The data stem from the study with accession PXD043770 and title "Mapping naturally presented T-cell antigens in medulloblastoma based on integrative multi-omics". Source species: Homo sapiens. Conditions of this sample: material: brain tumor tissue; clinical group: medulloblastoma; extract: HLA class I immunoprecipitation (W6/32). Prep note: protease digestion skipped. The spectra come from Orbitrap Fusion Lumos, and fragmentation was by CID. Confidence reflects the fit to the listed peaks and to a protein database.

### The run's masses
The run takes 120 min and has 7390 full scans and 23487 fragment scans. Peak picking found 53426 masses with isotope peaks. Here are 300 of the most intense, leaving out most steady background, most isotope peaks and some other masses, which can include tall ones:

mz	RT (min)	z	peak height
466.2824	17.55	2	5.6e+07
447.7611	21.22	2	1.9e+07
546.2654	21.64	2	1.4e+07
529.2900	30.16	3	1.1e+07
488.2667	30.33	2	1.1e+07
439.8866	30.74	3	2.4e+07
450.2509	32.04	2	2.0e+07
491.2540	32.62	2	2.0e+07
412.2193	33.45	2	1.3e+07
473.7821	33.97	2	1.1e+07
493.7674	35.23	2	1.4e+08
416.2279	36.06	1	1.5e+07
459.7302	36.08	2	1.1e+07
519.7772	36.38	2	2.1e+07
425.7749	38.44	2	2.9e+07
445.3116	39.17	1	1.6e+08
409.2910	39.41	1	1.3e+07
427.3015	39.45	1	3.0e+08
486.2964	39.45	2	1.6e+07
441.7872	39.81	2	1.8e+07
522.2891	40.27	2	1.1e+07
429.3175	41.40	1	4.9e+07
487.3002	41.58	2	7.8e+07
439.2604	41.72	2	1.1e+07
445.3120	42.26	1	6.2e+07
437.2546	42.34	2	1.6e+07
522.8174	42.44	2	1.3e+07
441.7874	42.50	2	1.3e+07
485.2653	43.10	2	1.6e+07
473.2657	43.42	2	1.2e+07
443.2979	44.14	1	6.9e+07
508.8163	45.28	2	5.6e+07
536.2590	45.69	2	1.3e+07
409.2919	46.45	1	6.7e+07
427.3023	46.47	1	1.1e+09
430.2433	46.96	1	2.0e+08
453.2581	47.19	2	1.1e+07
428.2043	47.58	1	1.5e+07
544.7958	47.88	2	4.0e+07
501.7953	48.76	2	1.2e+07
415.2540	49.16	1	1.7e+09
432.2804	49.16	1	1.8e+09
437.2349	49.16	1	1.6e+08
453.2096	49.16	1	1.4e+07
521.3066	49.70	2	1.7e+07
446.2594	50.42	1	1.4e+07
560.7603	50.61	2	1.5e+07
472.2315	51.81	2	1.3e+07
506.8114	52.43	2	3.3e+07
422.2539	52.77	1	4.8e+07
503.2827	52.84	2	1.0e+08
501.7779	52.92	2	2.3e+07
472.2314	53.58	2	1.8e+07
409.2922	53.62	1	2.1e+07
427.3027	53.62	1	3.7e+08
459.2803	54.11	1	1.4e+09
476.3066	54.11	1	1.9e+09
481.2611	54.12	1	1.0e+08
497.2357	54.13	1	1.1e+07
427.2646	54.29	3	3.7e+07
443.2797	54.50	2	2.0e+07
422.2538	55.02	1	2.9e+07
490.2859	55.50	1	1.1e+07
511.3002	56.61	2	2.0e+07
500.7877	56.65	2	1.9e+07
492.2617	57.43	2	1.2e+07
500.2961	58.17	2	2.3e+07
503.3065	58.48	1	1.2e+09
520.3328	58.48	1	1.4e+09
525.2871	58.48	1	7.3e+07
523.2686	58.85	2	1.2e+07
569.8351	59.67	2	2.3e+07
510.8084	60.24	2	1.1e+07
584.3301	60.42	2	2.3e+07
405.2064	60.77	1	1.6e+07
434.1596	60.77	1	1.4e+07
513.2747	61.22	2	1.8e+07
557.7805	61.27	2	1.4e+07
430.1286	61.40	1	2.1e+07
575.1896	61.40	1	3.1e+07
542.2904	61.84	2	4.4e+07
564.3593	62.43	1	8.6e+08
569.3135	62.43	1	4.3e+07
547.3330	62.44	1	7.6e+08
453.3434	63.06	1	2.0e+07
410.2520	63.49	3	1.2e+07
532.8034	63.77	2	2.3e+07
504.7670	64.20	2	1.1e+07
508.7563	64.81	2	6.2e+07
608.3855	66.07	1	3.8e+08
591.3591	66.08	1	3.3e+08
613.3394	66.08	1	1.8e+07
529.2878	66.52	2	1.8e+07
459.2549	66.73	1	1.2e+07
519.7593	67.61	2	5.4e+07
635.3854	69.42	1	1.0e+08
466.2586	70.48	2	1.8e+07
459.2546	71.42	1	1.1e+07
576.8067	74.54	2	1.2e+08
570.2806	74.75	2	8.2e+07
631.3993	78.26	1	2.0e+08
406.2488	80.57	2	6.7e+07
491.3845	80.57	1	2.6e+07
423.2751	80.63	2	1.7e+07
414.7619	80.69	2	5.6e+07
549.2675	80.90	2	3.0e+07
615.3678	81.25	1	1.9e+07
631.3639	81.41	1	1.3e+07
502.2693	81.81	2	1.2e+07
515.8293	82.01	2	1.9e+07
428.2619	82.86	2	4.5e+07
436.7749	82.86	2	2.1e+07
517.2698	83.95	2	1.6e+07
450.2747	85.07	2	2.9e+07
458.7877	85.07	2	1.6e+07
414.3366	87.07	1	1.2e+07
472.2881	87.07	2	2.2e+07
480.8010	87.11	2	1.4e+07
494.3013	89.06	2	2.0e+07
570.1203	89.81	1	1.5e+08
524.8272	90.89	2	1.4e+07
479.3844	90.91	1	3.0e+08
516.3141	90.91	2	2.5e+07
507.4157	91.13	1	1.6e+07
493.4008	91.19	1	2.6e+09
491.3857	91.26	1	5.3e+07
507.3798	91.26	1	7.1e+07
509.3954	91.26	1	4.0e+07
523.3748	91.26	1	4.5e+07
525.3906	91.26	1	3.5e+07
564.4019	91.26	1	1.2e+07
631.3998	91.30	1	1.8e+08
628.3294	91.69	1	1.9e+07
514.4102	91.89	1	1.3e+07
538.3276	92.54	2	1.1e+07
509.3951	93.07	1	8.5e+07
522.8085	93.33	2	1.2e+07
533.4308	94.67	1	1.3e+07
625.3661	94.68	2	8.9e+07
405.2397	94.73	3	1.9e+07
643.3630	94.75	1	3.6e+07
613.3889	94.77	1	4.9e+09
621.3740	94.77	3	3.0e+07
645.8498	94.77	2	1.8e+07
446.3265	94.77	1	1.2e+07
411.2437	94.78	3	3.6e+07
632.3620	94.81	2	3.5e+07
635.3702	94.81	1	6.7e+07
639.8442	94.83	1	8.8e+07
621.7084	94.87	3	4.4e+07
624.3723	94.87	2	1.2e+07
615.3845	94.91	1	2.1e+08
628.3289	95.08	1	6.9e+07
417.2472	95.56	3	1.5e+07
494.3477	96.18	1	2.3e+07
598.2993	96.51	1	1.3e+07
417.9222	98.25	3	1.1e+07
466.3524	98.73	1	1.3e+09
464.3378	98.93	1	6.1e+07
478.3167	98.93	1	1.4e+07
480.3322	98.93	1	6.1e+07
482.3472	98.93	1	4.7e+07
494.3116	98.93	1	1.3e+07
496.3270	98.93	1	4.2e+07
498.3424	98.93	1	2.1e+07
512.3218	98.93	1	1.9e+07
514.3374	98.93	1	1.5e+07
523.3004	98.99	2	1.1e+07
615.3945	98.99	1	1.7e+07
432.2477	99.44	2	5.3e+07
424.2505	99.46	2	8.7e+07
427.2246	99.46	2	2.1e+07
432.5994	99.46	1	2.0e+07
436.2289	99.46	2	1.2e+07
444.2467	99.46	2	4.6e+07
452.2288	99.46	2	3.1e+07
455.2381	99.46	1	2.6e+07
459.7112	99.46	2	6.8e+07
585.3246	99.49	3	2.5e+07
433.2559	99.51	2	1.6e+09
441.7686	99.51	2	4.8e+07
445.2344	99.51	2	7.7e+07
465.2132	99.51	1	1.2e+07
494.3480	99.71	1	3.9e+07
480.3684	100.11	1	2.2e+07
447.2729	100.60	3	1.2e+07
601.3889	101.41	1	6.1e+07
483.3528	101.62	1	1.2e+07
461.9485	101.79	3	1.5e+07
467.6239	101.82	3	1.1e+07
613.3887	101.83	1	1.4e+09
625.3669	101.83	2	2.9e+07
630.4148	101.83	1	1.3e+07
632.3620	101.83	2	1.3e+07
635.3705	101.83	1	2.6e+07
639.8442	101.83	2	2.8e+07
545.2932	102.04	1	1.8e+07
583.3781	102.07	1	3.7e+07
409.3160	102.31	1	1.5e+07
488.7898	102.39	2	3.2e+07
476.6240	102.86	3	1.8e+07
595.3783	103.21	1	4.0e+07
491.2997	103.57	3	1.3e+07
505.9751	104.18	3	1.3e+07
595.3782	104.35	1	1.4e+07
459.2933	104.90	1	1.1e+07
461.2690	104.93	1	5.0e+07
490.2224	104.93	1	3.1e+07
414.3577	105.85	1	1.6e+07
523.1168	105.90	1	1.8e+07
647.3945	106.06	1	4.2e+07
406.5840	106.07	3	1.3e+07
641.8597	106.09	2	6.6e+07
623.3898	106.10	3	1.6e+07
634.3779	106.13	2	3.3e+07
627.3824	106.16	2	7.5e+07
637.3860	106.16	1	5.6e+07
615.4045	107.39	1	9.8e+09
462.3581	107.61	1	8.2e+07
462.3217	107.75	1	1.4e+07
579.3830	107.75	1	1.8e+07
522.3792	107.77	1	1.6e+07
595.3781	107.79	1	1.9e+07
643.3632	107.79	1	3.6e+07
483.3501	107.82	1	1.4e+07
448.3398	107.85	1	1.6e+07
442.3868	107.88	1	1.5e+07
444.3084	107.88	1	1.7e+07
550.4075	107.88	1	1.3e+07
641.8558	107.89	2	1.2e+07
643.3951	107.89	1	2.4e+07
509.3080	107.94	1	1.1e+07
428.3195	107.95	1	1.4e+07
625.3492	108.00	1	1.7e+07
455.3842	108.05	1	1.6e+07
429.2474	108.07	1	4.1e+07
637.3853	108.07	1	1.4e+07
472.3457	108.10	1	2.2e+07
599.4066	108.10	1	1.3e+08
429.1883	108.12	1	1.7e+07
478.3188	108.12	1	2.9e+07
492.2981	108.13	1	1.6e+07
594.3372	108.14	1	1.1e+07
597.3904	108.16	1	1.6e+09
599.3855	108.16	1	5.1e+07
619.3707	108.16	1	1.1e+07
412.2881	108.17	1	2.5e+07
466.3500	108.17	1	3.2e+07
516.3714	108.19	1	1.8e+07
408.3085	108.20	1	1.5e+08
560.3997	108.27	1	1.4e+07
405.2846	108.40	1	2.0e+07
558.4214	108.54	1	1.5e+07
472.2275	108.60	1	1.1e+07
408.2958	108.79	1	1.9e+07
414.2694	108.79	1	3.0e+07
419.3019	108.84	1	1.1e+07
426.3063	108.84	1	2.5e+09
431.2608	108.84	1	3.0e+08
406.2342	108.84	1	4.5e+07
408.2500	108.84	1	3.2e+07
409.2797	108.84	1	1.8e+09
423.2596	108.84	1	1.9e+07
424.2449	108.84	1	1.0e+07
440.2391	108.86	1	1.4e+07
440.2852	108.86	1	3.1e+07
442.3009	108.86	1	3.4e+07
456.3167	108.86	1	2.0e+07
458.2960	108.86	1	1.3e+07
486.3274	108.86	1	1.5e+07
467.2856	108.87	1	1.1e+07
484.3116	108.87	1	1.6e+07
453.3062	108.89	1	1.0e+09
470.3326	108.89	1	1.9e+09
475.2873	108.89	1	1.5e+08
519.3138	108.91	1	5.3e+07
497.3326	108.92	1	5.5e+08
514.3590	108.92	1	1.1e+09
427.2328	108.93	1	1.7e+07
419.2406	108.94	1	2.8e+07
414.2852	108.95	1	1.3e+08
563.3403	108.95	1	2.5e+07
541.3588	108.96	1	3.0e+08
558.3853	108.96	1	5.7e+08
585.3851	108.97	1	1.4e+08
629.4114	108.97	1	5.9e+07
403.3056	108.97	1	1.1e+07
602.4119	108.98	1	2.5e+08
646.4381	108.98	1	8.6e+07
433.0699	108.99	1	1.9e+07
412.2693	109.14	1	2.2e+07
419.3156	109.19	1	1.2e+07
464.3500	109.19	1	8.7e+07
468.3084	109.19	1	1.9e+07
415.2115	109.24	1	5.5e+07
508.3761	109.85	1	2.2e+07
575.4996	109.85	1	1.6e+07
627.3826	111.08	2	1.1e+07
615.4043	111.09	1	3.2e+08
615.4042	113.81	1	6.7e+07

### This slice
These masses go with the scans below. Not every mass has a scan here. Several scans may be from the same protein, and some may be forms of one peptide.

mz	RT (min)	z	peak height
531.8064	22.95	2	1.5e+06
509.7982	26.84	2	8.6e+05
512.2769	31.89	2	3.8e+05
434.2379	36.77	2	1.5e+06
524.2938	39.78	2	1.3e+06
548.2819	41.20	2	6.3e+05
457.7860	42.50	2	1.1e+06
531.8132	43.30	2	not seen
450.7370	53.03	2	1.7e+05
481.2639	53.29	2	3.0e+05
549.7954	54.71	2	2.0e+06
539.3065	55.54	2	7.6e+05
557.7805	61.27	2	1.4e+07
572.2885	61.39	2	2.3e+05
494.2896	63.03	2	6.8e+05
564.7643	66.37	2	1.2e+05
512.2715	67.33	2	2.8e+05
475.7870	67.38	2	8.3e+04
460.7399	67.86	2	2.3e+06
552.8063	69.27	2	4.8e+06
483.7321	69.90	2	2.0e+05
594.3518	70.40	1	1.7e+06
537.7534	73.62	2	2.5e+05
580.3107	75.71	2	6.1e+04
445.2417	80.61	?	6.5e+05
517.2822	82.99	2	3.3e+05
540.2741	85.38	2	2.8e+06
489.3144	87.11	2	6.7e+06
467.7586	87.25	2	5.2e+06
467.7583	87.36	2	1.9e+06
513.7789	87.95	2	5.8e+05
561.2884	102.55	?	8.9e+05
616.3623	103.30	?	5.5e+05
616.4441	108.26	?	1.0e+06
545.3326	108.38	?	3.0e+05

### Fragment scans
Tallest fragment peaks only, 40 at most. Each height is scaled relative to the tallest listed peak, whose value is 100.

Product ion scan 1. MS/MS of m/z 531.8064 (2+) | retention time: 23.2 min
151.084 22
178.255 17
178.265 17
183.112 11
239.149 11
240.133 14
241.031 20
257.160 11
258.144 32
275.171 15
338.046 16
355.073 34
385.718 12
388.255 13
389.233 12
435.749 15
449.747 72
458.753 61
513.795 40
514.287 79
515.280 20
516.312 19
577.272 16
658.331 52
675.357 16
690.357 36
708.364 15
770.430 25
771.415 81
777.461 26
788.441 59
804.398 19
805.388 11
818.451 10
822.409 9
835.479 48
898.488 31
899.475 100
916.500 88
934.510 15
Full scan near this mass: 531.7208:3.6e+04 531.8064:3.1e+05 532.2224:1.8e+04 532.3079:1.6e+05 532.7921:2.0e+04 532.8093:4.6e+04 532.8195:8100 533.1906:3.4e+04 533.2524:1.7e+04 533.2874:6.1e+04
Fragment ions: y2-H2O 257.160; y2-NH3 258.144; y2 275.171; b7-H2O^2+ 385.718; y3 388.255; b8-H2O^2+ 449.747; b8^2+ 458.753; y5 516.312; b6-NH3 658.331; b6 675.357; b7-H2O 770.430; b7-NH3 771.415; b7 788.441; y7-NH3 818.451; y7 835.479; b8-H2O 898.488; b8-NH3 899.475; b8 916.500
Suggested sequence: QVYRGALQK, probability 99%

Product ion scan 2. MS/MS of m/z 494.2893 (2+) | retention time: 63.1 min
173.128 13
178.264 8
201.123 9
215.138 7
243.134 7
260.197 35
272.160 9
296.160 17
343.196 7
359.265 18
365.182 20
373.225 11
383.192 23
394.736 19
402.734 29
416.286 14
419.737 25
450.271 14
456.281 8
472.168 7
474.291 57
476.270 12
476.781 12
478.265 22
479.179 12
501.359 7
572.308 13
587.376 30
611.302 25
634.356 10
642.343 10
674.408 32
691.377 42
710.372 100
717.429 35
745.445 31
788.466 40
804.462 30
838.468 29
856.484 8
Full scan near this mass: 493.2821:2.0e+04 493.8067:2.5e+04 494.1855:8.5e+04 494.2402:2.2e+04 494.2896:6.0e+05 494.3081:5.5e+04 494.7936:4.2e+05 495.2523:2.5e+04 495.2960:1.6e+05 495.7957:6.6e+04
Fragment ions: internal SL-CO 173.128; internal SL 201.123; a2 215.138; b2 243.134; y2 260.197; internal IAS 272.160; b3-H2O 296.160; internal DVK 343.196; y3 359.265; y7^2+ 373.225; b4-H2O 383.192; b8-H2O^2+ 419.737; y4-H2O 456.281; y4 474.291; y5 587.376; b6-H2O 611.302; y6 674.408; b7-H2O 710.372; y7 745.445; b8-H2O 838.468; b8 856.484
Suggested sequence: EIASLDVKI, probability 99%

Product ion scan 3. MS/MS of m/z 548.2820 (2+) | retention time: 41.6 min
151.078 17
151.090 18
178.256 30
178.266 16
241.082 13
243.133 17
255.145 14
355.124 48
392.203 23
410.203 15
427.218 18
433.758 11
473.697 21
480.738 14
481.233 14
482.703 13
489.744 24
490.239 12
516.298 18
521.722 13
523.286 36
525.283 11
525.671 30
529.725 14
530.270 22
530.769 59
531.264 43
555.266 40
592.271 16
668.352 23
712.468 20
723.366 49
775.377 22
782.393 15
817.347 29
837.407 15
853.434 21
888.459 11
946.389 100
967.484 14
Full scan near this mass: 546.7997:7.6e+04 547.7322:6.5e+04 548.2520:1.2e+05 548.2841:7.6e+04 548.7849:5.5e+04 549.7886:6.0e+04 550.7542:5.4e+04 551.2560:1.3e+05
Fragment ions: b2 243.133; y2 255.145; y3 392.203; b4-H2O 410.203; y7^2+ 427.218; b8-H2O^2+ 480.738; b8-NH3^2+ 481.233; b8^2+ 489.744; b5-H2O 523.286; y4 555.266; y5 668.352; y6 782.393; y7 853.434
Suggested sequence: ELANLYHHV, probability 99%

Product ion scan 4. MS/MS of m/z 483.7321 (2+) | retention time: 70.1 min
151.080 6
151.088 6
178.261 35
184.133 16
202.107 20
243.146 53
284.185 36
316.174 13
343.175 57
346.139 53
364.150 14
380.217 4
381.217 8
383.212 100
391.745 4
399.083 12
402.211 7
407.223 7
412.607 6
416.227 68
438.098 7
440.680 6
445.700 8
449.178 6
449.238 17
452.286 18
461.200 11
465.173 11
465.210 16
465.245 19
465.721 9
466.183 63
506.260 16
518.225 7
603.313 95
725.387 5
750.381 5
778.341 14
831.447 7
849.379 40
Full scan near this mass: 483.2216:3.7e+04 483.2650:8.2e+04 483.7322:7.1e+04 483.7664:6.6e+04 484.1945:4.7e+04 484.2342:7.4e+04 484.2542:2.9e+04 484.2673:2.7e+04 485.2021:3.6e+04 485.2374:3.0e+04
Fragment ions: b3-H2O 346.139; b3 364.150; y4 449.238; b4 461.200; y5 506.260; b5 518.225; y6 603.313; y7 750.381; b7 778.341; b8 849.379
Suggested sequence: DTFPGPYAV, probability 99%

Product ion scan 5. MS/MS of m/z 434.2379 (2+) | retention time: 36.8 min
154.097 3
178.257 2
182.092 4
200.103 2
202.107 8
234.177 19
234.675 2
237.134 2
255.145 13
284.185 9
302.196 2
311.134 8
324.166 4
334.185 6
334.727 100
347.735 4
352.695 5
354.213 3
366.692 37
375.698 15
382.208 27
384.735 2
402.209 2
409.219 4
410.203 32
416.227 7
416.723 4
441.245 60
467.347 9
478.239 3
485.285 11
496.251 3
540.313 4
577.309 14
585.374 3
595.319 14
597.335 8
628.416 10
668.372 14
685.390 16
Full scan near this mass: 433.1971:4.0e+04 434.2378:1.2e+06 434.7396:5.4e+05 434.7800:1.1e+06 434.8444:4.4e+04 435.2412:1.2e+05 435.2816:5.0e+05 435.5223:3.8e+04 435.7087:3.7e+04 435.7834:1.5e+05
Fragment ions: b2-H2O 182.092; b2 200.103; y2-H2O 237.134; y2 255.145; b4-NH3 311.134; internal SVH 324.166; y3 354.213; b8-H2O^2+ 366.692; b8^2+ 375.698; b5-H2O 409.219; b5-NH3 410.203; y4 441.245; b6-H2O 496.251; y5 540.313; b7-H2O 595.319; y6 597.335; y7 668.372
Suggested sequence: QAAGVSVHV, probability 99%

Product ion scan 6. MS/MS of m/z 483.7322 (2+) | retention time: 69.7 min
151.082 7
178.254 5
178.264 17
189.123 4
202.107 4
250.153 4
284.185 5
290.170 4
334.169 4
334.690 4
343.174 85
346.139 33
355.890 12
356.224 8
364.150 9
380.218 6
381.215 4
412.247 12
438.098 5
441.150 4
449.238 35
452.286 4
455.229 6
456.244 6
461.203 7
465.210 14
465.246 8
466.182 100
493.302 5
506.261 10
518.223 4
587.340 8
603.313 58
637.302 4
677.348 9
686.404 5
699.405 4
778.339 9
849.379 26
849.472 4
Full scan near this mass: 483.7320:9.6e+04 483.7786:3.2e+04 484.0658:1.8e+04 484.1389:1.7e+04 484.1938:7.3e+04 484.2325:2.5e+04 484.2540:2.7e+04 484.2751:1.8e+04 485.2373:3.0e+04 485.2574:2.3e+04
Same precursor as scan 4 and at about the same time. Recurring here: that scan's b3, b4, b5, b7, b8, y4, y5 and y6.
Fragment ions: y2 189.123; b3-H2O 346.139; b3 364.150; y4 449.238; b4 461.203; y5 506.261; b5 518.223; y6 603.313; b7 778.339; b8 849.379
Suggested sequence: DTFPGPYAV, probability 99%
Looks chimeric with: TTATVIVYV, 2+, precursor 483.78. Ions: y3 380.218; y4 493.302; b6 587.340; b7 686.404; b8 849.472

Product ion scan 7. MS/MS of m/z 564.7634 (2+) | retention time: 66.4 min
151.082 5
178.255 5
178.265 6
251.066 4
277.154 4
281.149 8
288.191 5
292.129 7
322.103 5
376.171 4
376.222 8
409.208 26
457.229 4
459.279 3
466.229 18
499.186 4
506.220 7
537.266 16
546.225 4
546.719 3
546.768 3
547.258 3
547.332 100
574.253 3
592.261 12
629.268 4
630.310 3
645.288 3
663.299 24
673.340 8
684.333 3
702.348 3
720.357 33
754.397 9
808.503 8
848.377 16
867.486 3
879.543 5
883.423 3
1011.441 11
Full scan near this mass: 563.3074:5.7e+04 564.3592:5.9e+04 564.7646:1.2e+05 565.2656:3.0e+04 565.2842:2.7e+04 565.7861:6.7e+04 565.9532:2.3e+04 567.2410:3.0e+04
Fragment ions: y2 281.149; y3 409.208; y4 466.229; y5 537.266; b5-H2O 574.253; b5 592.261; b6-H2O 645.288; b6 663.299; y6 684.333; b8 848.377; b9 1011.441
Suggested sequence: EVTDFAGQYV, probability 99%

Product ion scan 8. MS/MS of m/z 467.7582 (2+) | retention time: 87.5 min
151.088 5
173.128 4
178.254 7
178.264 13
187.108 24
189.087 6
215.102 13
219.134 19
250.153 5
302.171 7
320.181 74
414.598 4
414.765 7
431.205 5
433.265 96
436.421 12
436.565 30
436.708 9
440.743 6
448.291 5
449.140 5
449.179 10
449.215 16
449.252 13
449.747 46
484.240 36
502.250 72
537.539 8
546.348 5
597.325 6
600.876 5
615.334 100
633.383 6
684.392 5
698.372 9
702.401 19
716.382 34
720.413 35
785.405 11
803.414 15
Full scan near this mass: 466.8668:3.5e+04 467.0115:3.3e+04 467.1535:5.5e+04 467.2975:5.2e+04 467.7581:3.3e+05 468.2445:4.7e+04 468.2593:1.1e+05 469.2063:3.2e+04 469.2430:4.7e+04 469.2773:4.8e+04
Fragment ions: a2 187.108; internal TS 189.087; b2 215.102; y2 219.134; y3-H2O 302.171; y3 320.181; y4 433.265; b5-H2O 484.240; b5 502.250; y5 546.348; b6-H2O 597.325; b6 615.334; y6 633.383; b7-H2O 698.372; y7-H2O 702.401; b7 716.382; y7 720.413; b8-H2O 785.405; b8 803.414
Suggested sequence: DVSSILTSI, probability 99%

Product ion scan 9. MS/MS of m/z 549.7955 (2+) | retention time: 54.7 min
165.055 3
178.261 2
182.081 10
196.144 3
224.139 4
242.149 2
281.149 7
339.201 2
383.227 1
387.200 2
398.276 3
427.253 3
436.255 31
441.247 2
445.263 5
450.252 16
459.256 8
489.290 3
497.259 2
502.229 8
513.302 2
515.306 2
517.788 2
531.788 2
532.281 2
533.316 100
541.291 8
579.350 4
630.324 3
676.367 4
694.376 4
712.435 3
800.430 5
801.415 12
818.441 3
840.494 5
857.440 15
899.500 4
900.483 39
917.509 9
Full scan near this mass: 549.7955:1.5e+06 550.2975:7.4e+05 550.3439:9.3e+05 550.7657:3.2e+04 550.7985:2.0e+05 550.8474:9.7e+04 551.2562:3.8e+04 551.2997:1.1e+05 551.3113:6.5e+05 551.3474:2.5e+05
Fragment ions: y1 182.081; b2-H2O 224.139; b2 242.149; y2 281.149; b3-H2O 387.200; internal KGLV 398.276; b8-H2O^2+ 450.252; b8^2+ 459.256; b4-H2O 502.229; y5 579.350; b5-H2O 630.324; y6-H2O 676.367; y6 694.376; b7-H2O 800.430; b7-NH3 801.415; b7 818.441; y7 857.440; b8-H2O 899.500; b8-NH3 900.483; b8 917.509
Suggested sequence: QLYDKGLVY, probability 99%

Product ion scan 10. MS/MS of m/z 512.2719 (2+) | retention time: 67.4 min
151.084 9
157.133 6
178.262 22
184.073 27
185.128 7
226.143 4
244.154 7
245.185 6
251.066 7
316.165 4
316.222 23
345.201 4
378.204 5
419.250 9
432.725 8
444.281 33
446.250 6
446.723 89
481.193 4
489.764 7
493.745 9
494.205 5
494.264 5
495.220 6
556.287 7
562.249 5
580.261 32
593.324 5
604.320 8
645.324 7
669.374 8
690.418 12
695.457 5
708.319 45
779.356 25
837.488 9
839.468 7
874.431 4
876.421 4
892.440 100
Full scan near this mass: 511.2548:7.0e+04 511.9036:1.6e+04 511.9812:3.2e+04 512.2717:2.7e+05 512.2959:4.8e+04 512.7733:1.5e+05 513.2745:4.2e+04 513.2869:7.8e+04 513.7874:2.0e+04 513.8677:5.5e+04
Fragment ions: internal AI-CO 157.133; internal AI 185.128; y2 245.185; y3 316.222; y4 444.281; b4 481.193; b5-H2O 562.249; b5 580.261; b6 708.319; b7 779.356; b8-H2O 874.431; b8 892.440
Suggested sequence: YTSEVQAIL, probability 99%

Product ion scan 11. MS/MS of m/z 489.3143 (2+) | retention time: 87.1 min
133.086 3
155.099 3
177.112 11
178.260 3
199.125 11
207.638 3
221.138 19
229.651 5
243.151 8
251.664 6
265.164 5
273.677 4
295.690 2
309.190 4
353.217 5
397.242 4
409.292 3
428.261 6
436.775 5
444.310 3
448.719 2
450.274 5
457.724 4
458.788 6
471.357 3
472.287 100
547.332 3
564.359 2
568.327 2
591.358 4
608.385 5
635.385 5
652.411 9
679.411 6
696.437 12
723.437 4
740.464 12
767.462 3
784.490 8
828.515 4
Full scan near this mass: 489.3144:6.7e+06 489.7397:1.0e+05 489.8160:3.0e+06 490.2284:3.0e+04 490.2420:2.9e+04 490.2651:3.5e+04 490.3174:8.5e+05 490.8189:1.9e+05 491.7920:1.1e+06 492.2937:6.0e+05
Fragment ions: no ion series assigned
Suggested sequence: no confident match

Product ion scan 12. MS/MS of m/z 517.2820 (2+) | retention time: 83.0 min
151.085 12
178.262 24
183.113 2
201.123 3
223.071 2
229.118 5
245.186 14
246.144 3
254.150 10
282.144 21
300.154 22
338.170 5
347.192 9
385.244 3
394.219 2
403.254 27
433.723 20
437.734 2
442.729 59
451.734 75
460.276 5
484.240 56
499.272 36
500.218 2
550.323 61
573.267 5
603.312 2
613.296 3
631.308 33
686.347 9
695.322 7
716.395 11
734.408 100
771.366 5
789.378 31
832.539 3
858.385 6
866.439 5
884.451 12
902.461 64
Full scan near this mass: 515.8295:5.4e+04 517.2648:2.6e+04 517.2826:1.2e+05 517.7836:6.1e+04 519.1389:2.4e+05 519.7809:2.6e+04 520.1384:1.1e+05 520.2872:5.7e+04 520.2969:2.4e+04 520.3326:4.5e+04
Fragment ions: a2 201.123; b2 229.118; y2 245.186; b3-H2O 282.144; b3 300.154; y4-H2O 385.244; y4 403.254; b5 484.240; y5 550.323; a6 603.312; b6-H2O 613.296; b6 631.308; y7-H2O 716.395; y7 734.408; b8-H2O 771.366; b8 789.378; b9-H2O 884.451; b9 902.461
Suggested sequence: EVAPSFGTLL, probability 99%
Looks chimeric with: ESAWVLTNI, 2+, precursor 516.77. Ions: y2 246.144; y3 347.192; y4 460.276; b5 573.267; b6 686.347

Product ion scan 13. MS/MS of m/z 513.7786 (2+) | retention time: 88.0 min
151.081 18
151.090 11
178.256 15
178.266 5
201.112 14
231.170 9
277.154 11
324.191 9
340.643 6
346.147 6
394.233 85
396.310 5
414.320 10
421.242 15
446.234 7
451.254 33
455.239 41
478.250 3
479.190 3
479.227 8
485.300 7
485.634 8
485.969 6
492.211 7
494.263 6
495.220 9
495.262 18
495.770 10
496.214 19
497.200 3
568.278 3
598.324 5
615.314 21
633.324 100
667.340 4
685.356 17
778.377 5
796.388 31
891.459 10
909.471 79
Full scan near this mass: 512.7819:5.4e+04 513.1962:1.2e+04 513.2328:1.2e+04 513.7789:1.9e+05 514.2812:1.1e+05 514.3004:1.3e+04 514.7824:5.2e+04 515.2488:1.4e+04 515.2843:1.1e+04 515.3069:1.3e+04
Fragment ions: y2 231.170; internal YL 277.154; b3-H2O 324.191; y3 394.233; y5 598.324; b6-H2O 615.314; b6 633.324; y6-H2O 667.340; y6 685.356; b7-H2O 778.377; b7 796.388; b8-H2O 891.459; b8 909.471
Suggested sequence: EVISGFYLV, probability 99%

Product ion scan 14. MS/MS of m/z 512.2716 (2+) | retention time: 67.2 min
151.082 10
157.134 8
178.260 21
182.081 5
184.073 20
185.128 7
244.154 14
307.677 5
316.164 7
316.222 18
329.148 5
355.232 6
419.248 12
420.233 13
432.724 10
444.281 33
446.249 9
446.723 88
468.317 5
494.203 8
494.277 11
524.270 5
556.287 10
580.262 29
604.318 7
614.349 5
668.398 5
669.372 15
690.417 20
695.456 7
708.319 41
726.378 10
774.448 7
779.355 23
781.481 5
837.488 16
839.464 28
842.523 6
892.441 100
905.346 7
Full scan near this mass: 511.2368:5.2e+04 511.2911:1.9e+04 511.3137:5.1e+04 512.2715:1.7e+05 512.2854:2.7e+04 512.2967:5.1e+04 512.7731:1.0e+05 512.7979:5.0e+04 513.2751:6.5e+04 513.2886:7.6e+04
The same precursor as scan 10 and at about the same time. Shared peaks include that scan's b5, b6, b7, b8, y3 and y4.
Fragment ions: y3 316.222; y4 444.281; b5 580.262; b6 708.319; b7 779.355; b8 892.441
Suggested sequence: YTSEVQAIL, probability 99%
Looks chimeric with: IAAVIARFY, 2+, precursor 512.30. Ions: y1 182.081; b2 185.128; y2 329.148; b4 355.232; b5 468.317; y4 556.287; y5 669.372; b7 695.456; b8 842.523

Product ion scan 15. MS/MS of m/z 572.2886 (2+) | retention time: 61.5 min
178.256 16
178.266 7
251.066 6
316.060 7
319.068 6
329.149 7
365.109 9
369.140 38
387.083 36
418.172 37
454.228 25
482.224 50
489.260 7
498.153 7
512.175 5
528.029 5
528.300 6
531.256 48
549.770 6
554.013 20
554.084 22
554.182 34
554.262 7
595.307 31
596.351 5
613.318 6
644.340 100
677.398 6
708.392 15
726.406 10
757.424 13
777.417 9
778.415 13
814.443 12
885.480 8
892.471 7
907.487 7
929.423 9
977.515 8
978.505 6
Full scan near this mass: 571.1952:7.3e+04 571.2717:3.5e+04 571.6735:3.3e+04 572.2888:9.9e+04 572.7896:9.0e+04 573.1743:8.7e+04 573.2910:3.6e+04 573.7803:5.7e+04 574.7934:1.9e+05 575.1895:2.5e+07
Fragment ions: b3-H2O 369.140; y3 418.172; b4-H2O 482.224; y4 531.256; b5-H2O 595.307; b5 613.318; y5 644.340; b6-H2O 708.392; b6 726.406; y6 757.424; y7 885.480
Suggested sequence: EEQIIIHDF, probability 99%

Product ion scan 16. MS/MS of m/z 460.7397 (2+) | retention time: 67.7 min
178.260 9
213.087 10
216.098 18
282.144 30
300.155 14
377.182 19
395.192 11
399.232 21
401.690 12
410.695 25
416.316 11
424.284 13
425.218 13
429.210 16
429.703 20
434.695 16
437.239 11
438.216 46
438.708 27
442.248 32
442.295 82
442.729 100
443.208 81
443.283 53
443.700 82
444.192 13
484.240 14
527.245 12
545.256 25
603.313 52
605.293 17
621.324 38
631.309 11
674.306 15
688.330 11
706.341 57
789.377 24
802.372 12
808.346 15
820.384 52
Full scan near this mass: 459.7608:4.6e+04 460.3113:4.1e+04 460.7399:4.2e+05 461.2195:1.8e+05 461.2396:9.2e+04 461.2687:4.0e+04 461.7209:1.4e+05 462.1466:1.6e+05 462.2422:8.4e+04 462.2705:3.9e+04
Compared with scan 12, this peptide measures about 113.08 Da lighter. Shared peaks include scan 12's b3, b5, b6 and b8. Shifted by that mass: that scan's y5 to 437.239 (y4 here), y7 to 621.324 (y6 here).
Fragment ions: b3-H2O 282.144; b3 300.155; y4 437.239; b5 484.240; y6-H2O 603.313; y6 621.324; b6 631.309; b7 688.330; b8 789.377
Suggested sequence: EVAPSFGTL, probability 99%

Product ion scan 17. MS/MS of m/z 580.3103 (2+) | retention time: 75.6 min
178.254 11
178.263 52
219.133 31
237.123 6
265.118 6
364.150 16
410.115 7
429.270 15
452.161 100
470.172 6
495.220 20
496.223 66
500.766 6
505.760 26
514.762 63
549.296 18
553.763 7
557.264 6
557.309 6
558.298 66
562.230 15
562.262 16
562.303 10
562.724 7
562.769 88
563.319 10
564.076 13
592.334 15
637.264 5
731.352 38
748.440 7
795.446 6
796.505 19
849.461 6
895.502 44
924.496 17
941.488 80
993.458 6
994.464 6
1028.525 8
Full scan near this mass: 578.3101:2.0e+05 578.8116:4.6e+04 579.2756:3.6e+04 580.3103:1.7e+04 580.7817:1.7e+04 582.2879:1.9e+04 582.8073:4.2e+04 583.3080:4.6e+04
Fragment ions: y2 219.133; a2 237.123; b2 265.118; y4 429.270; b8-H2O^2+ 505.760; b8^2+ 514.762; y5 592.334; b5 731.352; y6 748.440; y7 895.502; b7 941.488; b8 1028.525
Suggested sequence: YTFRYPLSL, probability 99%

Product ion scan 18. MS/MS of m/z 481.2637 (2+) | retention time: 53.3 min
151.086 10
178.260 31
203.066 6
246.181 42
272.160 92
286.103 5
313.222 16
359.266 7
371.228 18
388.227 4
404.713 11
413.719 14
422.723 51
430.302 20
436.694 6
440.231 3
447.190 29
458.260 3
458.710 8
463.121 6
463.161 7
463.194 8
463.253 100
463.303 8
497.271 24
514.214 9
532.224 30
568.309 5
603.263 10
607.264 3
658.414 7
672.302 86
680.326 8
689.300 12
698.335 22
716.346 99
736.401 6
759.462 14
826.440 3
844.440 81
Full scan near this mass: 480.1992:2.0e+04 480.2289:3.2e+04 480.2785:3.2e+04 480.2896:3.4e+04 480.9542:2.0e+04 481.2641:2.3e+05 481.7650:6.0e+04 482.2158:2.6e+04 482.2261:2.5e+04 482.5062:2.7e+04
Fragment ions: y2 246.181; internal ALK 313.222; y3 359.266; b8-H2O^2+ 413.719; b8^2+ 422.723; y4 430.302; b5-H2O 514.214; b5 532.224; b6 603.263; b7-H2O 698.335; b7 716.346; b8 844.440
Suggested sequence: SSLEDALKV, probability 70%; or DSTDLVAKL, probability 15%; or SSELDALKV, probability 10%

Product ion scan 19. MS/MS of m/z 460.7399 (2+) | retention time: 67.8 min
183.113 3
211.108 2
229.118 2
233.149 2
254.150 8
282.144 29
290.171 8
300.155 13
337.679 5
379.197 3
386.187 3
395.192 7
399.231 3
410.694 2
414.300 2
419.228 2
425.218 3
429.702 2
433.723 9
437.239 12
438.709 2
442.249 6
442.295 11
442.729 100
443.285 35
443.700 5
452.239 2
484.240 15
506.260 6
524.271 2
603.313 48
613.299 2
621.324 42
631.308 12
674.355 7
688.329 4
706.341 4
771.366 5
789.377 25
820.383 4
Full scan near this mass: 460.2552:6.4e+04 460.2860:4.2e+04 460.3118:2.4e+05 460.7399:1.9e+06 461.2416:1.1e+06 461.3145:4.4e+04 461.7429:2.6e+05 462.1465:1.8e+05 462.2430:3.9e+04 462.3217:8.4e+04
Same precursor as scan 16 and at about the same time. Shared peaks include that scan's b3, b5, b6, b7, b8, y4 and y6.
Fragment ions: b2-H2O 211.108; b2 229.118; y2 233.149; b3-H2O 282.144; y3 290.171; b3 300.155; b4-H2O 379.197; y4-H2O 419.228; y4 437.239; b5 484.240; y5-H2O 506.260; y5 524.271; y6-H2O 603.313; b6-H2O 613.299; y6 621.324; b6 631.308; y7-H2O 674.355; b7 688.329; b8-H2O 771.366; b8 789.377
Suggested sequence: EVAPSFGTL, probability 99%

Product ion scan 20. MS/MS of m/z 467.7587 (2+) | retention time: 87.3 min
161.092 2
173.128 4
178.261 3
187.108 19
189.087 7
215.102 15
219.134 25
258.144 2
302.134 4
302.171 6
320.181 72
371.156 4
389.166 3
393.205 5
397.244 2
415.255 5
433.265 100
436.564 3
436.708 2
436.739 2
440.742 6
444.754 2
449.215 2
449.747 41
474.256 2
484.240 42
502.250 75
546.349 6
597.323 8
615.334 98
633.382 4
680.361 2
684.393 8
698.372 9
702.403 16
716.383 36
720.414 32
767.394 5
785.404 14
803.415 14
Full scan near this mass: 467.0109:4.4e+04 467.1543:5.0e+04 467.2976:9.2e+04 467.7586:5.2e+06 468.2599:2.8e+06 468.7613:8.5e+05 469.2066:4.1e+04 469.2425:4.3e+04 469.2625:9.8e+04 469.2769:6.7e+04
Same precursor as scan 8 and at about the same time. Recurring here: that scan's b7, b8, y2, y3, y4, y5, y6 and y7.
Fragment ions: internal TS-CO 161.092; a2 187.108; internal TS 189.087; b2 215.102; y2 219.134; b3 302.134; y3-H2O 302.171; y3 320.181; b4-H2O 371.156; b4 389.166; y4-H2O 415.255; y4 433.265; a5 474.256; b5-H2O 484.240; b5 502.250; y5 546.349; b6-H2O 597.323; b6 615.334; y6 633.382; b7-H2O 698.372; y7-H2O 702.403; b7 716.383; y7 720.414; b8-H2O 785.404; b8 803.415
Suggested sequence: DVSSILTSI, probability 99%

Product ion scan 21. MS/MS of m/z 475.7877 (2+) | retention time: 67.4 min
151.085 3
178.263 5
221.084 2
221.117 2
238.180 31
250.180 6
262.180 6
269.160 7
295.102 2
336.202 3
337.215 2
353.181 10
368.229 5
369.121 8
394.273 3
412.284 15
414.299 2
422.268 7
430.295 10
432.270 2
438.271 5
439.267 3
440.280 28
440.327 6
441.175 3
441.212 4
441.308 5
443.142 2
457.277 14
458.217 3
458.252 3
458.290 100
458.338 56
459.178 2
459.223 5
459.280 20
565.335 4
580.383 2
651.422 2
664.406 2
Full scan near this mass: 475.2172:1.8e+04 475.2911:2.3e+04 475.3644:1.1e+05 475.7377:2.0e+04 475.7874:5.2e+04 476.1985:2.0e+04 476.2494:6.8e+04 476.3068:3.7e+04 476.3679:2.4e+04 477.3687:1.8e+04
Fragment ions: y2 269.160; b4-H2O 353.181; y3 368.229; b6-H2O 565.335; y5 580.383; y6 651.422; b7-H2O 664.406
Suggested sequence: EAVALVVHL, probability 90%

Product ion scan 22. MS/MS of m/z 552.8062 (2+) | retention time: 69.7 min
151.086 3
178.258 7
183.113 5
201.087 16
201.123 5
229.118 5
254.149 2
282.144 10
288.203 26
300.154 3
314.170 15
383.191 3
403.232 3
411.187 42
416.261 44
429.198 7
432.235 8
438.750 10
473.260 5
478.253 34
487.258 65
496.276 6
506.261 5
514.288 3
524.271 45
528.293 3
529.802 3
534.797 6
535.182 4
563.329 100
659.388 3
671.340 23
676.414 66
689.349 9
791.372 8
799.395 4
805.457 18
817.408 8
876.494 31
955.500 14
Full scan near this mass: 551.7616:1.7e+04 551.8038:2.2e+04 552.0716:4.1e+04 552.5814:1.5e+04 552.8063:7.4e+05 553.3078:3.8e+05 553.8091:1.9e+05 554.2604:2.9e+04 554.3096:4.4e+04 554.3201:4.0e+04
Fragment ions: internal AE 201.087; a2 201.123; b2 229.118; b3-H2O 282.144; y2 288.203; b3 300.154; internal AEL 314.170; y6^2+ 403.232; b4-H2O 411.187; y3 416.261; b4 429.198; internal FQR 432.235; y7^2+ 438.750; b8-H2O^2+ 478.253; b8^2+ 487.258; b5-H2O 524.271; y4 563.329; y5-NH3 659.388; b6-H2O 671.340; y5 676.414; b6 689.349; b7-H2O 799.395; y6 805.457; b7 817.408; y7 876.494; b8-H2O 955.500
Suggested sequence: EVAELFQRL, probability 99%

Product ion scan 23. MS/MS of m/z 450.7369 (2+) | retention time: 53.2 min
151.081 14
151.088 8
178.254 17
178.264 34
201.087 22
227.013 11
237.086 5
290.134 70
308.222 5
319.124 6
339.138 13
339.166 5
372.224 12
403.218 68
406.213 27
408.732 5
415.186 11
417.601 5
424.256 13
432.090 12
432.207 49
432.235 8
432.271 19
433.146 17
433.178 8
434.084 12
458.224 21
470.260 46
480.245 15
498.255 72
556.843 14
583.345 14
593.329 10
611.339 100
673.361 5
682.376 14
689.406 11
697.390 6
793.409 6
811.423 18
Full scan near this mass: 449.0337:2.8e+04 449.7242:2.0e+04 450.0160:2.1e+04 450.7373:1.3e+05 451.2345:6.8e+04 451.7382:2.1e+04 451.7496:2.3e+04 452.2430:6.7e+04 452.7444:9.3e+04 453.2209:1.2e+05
Fragment ions: y2-H2O 201.087; y3 290.134; y4 403.218; b5-H2O 480.245; b5 498.255; b6-H2O 593.329; b6 611.339; b7 682.376; b8-H2O 793.409; b8 811.423
Suggested sequence: ETPGIIAEA, probability 99%
Looks chimeric with: EVAGIINDA, 2+, precursor 451.23. Ions: y3 319.124; y4 432.207; b5 470.260; b6 583.345; b7 697.390

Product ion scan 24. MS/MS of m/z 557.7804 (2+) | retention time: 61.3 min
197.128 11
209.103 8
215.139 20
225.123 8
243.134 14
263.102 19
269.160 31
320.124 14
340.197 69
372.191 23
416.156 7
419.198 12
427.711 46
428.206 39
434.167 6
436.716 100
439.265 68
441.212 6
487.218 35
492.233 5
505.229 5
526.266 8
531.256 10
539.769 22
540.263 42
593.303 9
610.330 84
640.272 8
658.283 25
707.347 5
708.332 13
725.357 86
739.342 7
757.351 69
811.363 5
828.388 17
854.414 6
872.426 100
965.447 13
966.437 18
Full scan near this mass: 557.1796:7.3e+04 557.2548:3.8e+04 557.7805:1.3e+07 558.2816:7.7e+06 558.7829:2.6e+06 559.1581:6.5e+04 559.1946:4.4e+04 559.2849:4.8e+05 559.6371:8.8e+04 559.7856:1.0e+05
Fragment ions: internal AH 209.103; a2 215.139; b2-H2O 225.123; b2 243.134; internal FD 263.102; y2 269.160; internal FDG 320.124; y3 340.197; b3-H2O 372.191; y8-H2O^2+ 427.711; y8-NH3^2+ 428.206; internal FDGN 434.167; y8^2+ 436.716; y4 439.265; b4-H2O 487.218; b9^2+ 492.233; b4 505.229; y6-NH3 593.303; y6 610.330; b6-H2O 658.283; y7-H2O 707.347; y7-NH3 708.332; y7 725.357; b7-H2O 757.351; b8-H2O 828.388; y8-H2O 854.414; y8 872.426; b9-H2O 965.447; b9-NH3 966.437
Suggested sequence: EIFDGNVAHI, probability 99%

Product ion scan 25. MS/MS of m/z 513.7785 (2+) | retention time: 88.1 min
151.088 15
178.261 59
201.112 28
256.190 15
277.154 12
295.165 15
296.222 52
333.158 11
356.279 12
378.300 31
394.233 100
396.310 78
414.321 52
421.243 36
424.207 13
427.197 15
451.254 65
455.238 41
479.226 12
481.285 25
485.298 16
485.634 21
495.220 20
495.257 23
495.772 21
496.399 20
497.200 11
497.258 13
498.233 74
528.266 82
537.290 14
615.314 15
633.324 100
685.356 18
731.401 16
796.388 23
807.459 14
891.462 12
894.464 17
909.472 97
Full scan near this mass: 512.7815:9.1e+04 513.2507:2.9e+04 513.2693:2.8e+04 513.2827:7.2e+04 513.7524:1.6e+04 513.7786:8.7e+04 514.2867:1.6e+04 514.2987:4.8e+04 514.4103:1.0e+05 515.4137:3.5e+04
The same precursor as scan 13 and at about the same time. Shared peaks include that scan's b6, b7, b8, y3 and y6.
Fragment ions: y3 394.233; b6-H2O 615.314; b6 633.324; y6 685.356; b7 796.388; b8-H2O 891.462; b8 909.472
Suggested sequence: EVISGFYLV, probability 99%

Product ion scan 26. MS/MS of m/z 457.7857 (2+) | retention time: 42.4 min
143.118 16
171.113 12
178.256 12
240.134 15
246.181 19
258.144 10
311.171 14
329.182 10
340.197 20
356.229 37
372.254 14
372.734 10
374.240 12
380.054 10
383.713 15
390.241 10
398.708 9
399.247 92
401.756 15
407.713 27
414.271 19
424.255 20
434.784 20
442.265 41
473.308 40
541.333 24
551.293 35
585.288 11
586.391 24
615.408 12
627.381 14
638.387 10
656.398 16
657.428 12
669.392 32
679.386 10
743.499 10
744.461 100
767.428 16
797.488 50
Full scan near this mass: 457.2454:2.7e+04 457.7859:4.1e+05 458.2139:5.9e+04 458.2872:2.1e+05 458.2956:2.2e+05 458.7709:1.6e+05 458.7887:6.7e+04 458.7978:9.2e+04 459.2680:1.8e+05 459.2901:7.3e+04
Fragment ions: a2 143.118; b2 171.113; b3-H2O 240.134; y2 246.181; b3 258.144; b4-H2O 311.171; b4 329.182; y3-H2O 356.229; y7^2+ 372.734; y3 374.240; b8-H2O^2+ 390.241; b8^2+ 399.247; a5 414.271; b5-H2O 424.255; b5 442.265; y4 473.308; b6 541.333; y5 586.391; y6 657.428; b7 669.392; y7 744.461; b8 797.488
Suggested sequence: AVSAIVQKV, probability 99%

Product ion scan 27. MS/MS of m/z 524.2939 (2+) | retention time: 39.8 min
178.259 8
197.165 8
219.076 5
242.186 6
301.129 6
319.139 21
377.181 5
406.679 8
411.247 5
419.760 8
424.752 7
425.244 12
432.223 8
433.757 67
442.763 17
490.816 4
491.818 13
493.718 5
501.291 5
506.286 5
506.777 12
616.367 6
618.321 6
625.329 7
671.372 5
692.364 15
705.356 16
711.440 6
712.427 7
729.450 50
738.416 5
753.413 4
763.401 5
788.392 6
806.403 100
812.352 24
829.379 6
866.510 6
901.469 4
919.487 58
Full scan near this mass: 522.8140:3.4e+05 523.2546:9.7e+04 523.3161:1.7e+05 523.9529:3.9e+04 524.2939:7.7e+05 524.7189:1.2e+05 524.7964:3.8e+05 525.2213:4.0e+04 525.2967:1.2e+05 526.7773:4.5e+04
Fragment ions: b2 242.186; y2-H2O 301.129; y2 319.139; b8-H2O^2+ 424.752; b8-NH3^2+ 425.244; y3 432.223; b8^2+ 433.757; b6 616.367; y5 618.321; y6 705.356; b7-H2O 711.440; b7-NH3 712.427; b7 729.450; y7-H2O 788.392; y7 806.403; b8 866.510; y8-H2O 901.469; y8 919.487
Suggested sequence: KITSSVLHY, probability 99%

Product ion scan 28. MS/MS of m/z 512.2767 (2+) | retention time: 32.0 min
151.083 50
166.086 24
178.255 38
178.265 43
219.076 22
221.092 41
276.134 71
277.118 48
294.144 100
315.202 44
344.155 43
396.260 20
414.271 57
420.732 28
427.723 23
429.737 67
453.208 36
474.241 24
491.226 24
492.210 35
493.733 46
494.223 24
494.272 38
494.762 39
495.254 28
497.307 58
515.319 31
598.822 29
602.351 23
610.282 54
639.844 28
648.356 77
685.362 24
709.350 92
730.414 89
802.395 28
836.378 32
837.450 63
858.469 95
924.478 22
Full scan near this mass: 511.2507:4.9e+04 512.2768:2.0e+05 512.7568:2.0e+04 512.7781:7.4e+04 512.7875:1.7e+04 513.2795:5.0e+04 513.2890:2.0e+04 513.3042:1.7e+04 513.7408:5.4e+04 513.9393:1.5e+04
Fragment ions: y1 166.086; y2-H2O 276.134; y2-NH3 277.118; y2 294.144; b3 315.202; internal SQQ 344.155; b4-H2O 396.260; b4 414.271; b8-H2O^2+ 420.732; b8^2+ 429.737; y4-H2O 491.226; y4-NH3 492.210; b5-H2O 497.307; b5 515.319; b6 602.351; y5 610.282; y6 709.350; b7 730.414; y7 837.450; b8 858.469; y8 924.478
Suggested sequence: VSKVTSQQF, probability 99%

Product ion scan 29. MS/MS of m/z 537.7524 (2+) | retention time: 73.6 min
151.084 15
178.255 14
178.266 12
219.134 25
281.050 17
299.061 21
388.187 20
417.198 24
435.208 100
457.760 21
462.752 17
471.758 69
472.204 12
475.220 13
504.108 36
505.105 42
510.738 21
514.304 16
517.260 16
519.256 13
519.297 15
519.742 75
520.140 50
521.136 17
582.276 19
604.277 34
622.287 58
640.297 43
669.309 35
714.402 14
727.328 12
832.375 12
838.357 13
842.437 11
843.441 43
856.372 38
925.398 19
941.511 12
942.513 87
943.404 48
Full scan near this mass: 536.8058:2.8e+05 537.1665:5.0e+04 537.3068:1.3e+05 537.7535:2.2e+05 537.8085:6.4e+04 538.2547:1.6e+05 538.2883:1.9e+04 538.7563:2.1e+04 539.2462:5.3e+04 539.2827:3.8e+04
Fragment ions: y2 219.134; b3-H2O 388.187; y4-H2O 417.198; y4 435.208; b4-H2O 475.220; y5 582.276; b5-H2O 622.287; b5 640.297; y6 669.309; b6 727.328; y7 832.375; b7-H2O 838.357; b7 856.372; b8-H2O 925.398; b8 943.404
Suggested sequence: EIYSFSESL, probability 99%

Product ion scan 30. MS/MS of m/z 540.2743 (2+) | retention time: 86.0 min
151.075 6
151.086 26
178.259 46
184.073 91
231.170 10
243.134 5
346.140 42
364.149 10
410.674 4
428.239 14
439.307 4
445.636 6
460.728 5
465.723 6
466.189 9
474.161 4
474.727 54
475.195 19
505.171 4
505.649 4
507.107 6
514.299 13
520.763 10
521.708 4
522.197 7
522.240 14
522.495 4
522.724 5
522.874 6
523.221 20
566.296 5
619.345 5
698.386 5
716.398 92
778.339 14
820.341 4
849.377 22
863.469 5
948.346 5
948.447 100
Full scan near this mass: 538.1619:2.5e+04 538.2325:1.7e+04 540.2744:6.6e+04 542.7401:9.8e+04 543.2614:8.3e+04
Relative to scan 6, the neutral mass is about 113.08 Da heavier. Recurring here: that scan's b3, b7 and b8. Shifted by that mass: scan 6's y5 to 619.345 (y6 here), y6 to 716.398 (y7 here).
Fragment ions: y2 231.170; b3-H2O 346.140; b3 364.149; y6 619.345; y7 716.398; b7 778.339; b8 849.377; y8 863.469; b9 948.447
Suggested sequence: DTFPGPYAVL, probability 99%

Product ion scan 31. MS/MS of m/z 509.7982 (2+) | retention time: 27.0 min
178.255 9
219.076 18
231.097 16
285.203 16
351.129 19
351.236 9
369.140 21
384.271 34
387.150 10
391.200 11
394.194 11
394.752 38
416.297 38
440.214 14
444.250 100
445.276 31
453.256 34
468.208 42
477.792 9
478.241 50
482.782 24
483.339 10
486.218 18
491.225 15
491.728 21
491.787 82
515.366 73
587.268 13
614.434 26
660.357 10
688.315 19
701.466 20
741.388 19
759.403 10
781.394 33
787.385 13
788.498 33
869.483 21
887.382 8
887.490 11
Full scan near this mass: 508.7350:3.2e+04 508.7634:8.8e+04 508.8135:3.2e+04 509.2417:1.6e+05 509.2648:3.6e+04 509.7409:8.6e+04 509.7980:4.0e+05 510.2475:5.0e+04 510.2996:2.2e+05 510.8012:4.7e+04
Fragment ions: b2 231.097; internal RK 285.203; y6^2+ 351.236; internal VRK 384.271; b4-H2O 387.150; y7^2+ 394.752; y3 416.297; b8^2+ 444.250; y8^2+ 445.276; internal VVRK 483.339; b5-H2O 486.218; y4 515.366; y5 614.434; y6 701.466; b7-H2O 741.388; b7 759.403; y7 788.498; b8-H2O 869.483; b8 887.490
Suggested sequence: ETSSVVRKI, probability 99%

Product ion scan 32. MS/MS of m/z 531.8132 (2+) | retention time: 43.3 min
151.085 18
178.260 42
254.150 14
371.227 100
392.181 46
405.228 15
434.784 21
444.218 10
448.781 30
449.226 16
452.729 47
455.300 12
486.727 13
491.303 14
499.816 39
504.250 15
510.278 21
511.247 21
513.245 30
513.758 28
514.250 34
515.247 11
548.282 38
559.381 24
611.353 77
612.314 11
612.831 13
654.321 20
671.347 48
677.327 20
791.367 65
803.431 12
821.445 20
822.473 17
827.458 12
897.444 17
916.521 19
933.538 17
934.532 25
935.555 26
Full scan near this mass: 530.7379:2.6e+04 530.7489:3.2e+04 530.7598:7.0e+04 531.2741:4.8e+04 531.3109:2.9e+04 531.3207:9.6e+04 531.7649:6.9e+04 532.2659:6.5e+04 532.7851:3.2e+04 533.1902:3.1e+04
Fragment ions: b3 371.227; b7 803.431; y7 821.445; b8 916.521; y8 934.532
Suggested sequence: KIEGFEVLK, probability 70%; or another sequence or form, probability 30%
Looks chimeric with: GTINERPEF, 2+, precursor 531.76. Ions: y3 392.181; b5 515.247; y4 548.282; b6 671.347; y5 677.327; y6 791.367; b8 897.444

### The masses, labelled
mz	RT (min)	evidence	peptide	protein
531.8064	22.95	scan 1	QVYRGALQK	MX1
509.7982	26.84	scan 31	ETSSVVRKI	NUP188
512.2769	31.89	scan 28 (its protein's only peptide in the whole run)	VSKVTSQQF	TTC33 (rests on one peptide)
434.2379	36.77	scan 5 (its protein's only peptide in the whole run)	QAAGVSVHV	CERCAM (rests on one peptide)
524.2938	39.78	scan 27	KITSSVLHY	PTPRG
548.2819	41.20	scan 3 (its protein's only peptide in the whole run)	ELANLYHHV	BICD2 (rests on one peptide)
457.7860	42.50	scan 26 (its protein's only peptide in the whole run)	AVSAIVQKV	NOVA2 (rests on one peptide)
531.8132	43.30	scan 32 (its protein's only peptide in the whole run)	KIEGFEVLK (uncertain)	PPP1R7, if the peptide is right (rests on one peptide)
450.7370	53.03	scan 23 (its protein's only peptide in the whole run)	ETPGIIAEA	HIVEP1 (rests on one peptide)
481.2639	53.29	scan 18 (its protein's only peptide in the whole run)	SSLEDALKV (uncertain)	KNTC1, if the peptide is right (rests on one peptide)
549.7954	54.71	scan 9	QLYDKGLVY	IARS1
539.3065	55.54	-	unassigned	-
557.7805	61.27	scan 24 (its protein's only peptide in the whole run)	EIFDGNVAHI	UTRN (rests on one peptide)
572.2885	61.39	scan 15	EEQIIIHDF	PTPRG
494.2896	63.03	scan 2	EIASLDVKI	SMARCD2
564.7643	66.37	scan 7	EVTDFAGQYV	IARS1
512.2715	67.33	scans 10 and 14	YTSEVQAIL	FERMT3
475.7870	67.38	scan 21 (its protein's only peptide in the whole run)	EAVALVVHL	ZKSCAN2 (rests on one peptide)
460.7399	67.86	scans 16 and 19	EVAPSFGTL	NUP188
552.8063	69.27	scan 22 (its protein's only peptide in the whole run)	EVAELFQRL	GRIPAP1 (rests on one peptide)
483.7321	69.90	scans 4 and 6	DTFPGPYAV	HLX
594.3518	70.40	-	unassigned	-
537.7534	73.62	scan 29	EIYSFSESL	XRCC5
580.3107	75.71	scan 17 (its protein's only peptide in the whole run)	YTFRYPLSL	MMP11 (rests on one peptide)
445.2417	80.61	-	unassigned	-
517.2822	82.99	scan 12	EVAPSFGTLL	NUP188
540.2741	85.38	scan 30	DTFPGPYAVL	HLX
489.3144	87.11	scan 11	likely an ethoxylated polymer, one of a series 44.026 Da apart in neutral mass	-
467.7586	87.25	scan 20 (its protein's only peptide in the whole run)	DVSSILTSI	UBE2A (or a close relative) (rests on one peptide)
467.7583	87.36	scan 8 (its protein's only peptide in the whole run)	DVSSILTSI	UBE2A (or a close relative) (rests on one peptide)
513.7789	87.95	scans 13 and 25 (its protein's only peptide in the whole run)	EVISGFYLV	MB21D2 (rests on one peptide)
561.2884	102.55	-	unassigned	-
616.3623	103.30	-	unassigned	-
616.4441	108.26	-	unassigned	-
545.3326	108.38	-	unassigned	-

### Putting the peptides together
- Scans 4, 6 and 30: 2 peptides of H2.0-like homeobox protein (HLX, Q14774). These scans cover residues 254-263 of its 488 residues.
- Scans 7 and 9: 2 peptides of Isoleucine--tRNA ligase, cytoplasmic (IARS1, P41252). These scans cover residues 165-173 and 361-370 of its 1262 residues.
- Scans 12, 16, 19 and 31: 3 peptides of Nucleoporin NUP188 (NUP188, Q5SRE5). These scans cover residues 337-345 and 1602-1611 of its 1749 residues.
- Scans 15 and 27: 2 peptides of Receptor-type tyrosine-protein phosphatase gamma (PTPRG, P23470). These scans cover residues 15-23 and 1290-1298 of its 1445 residues.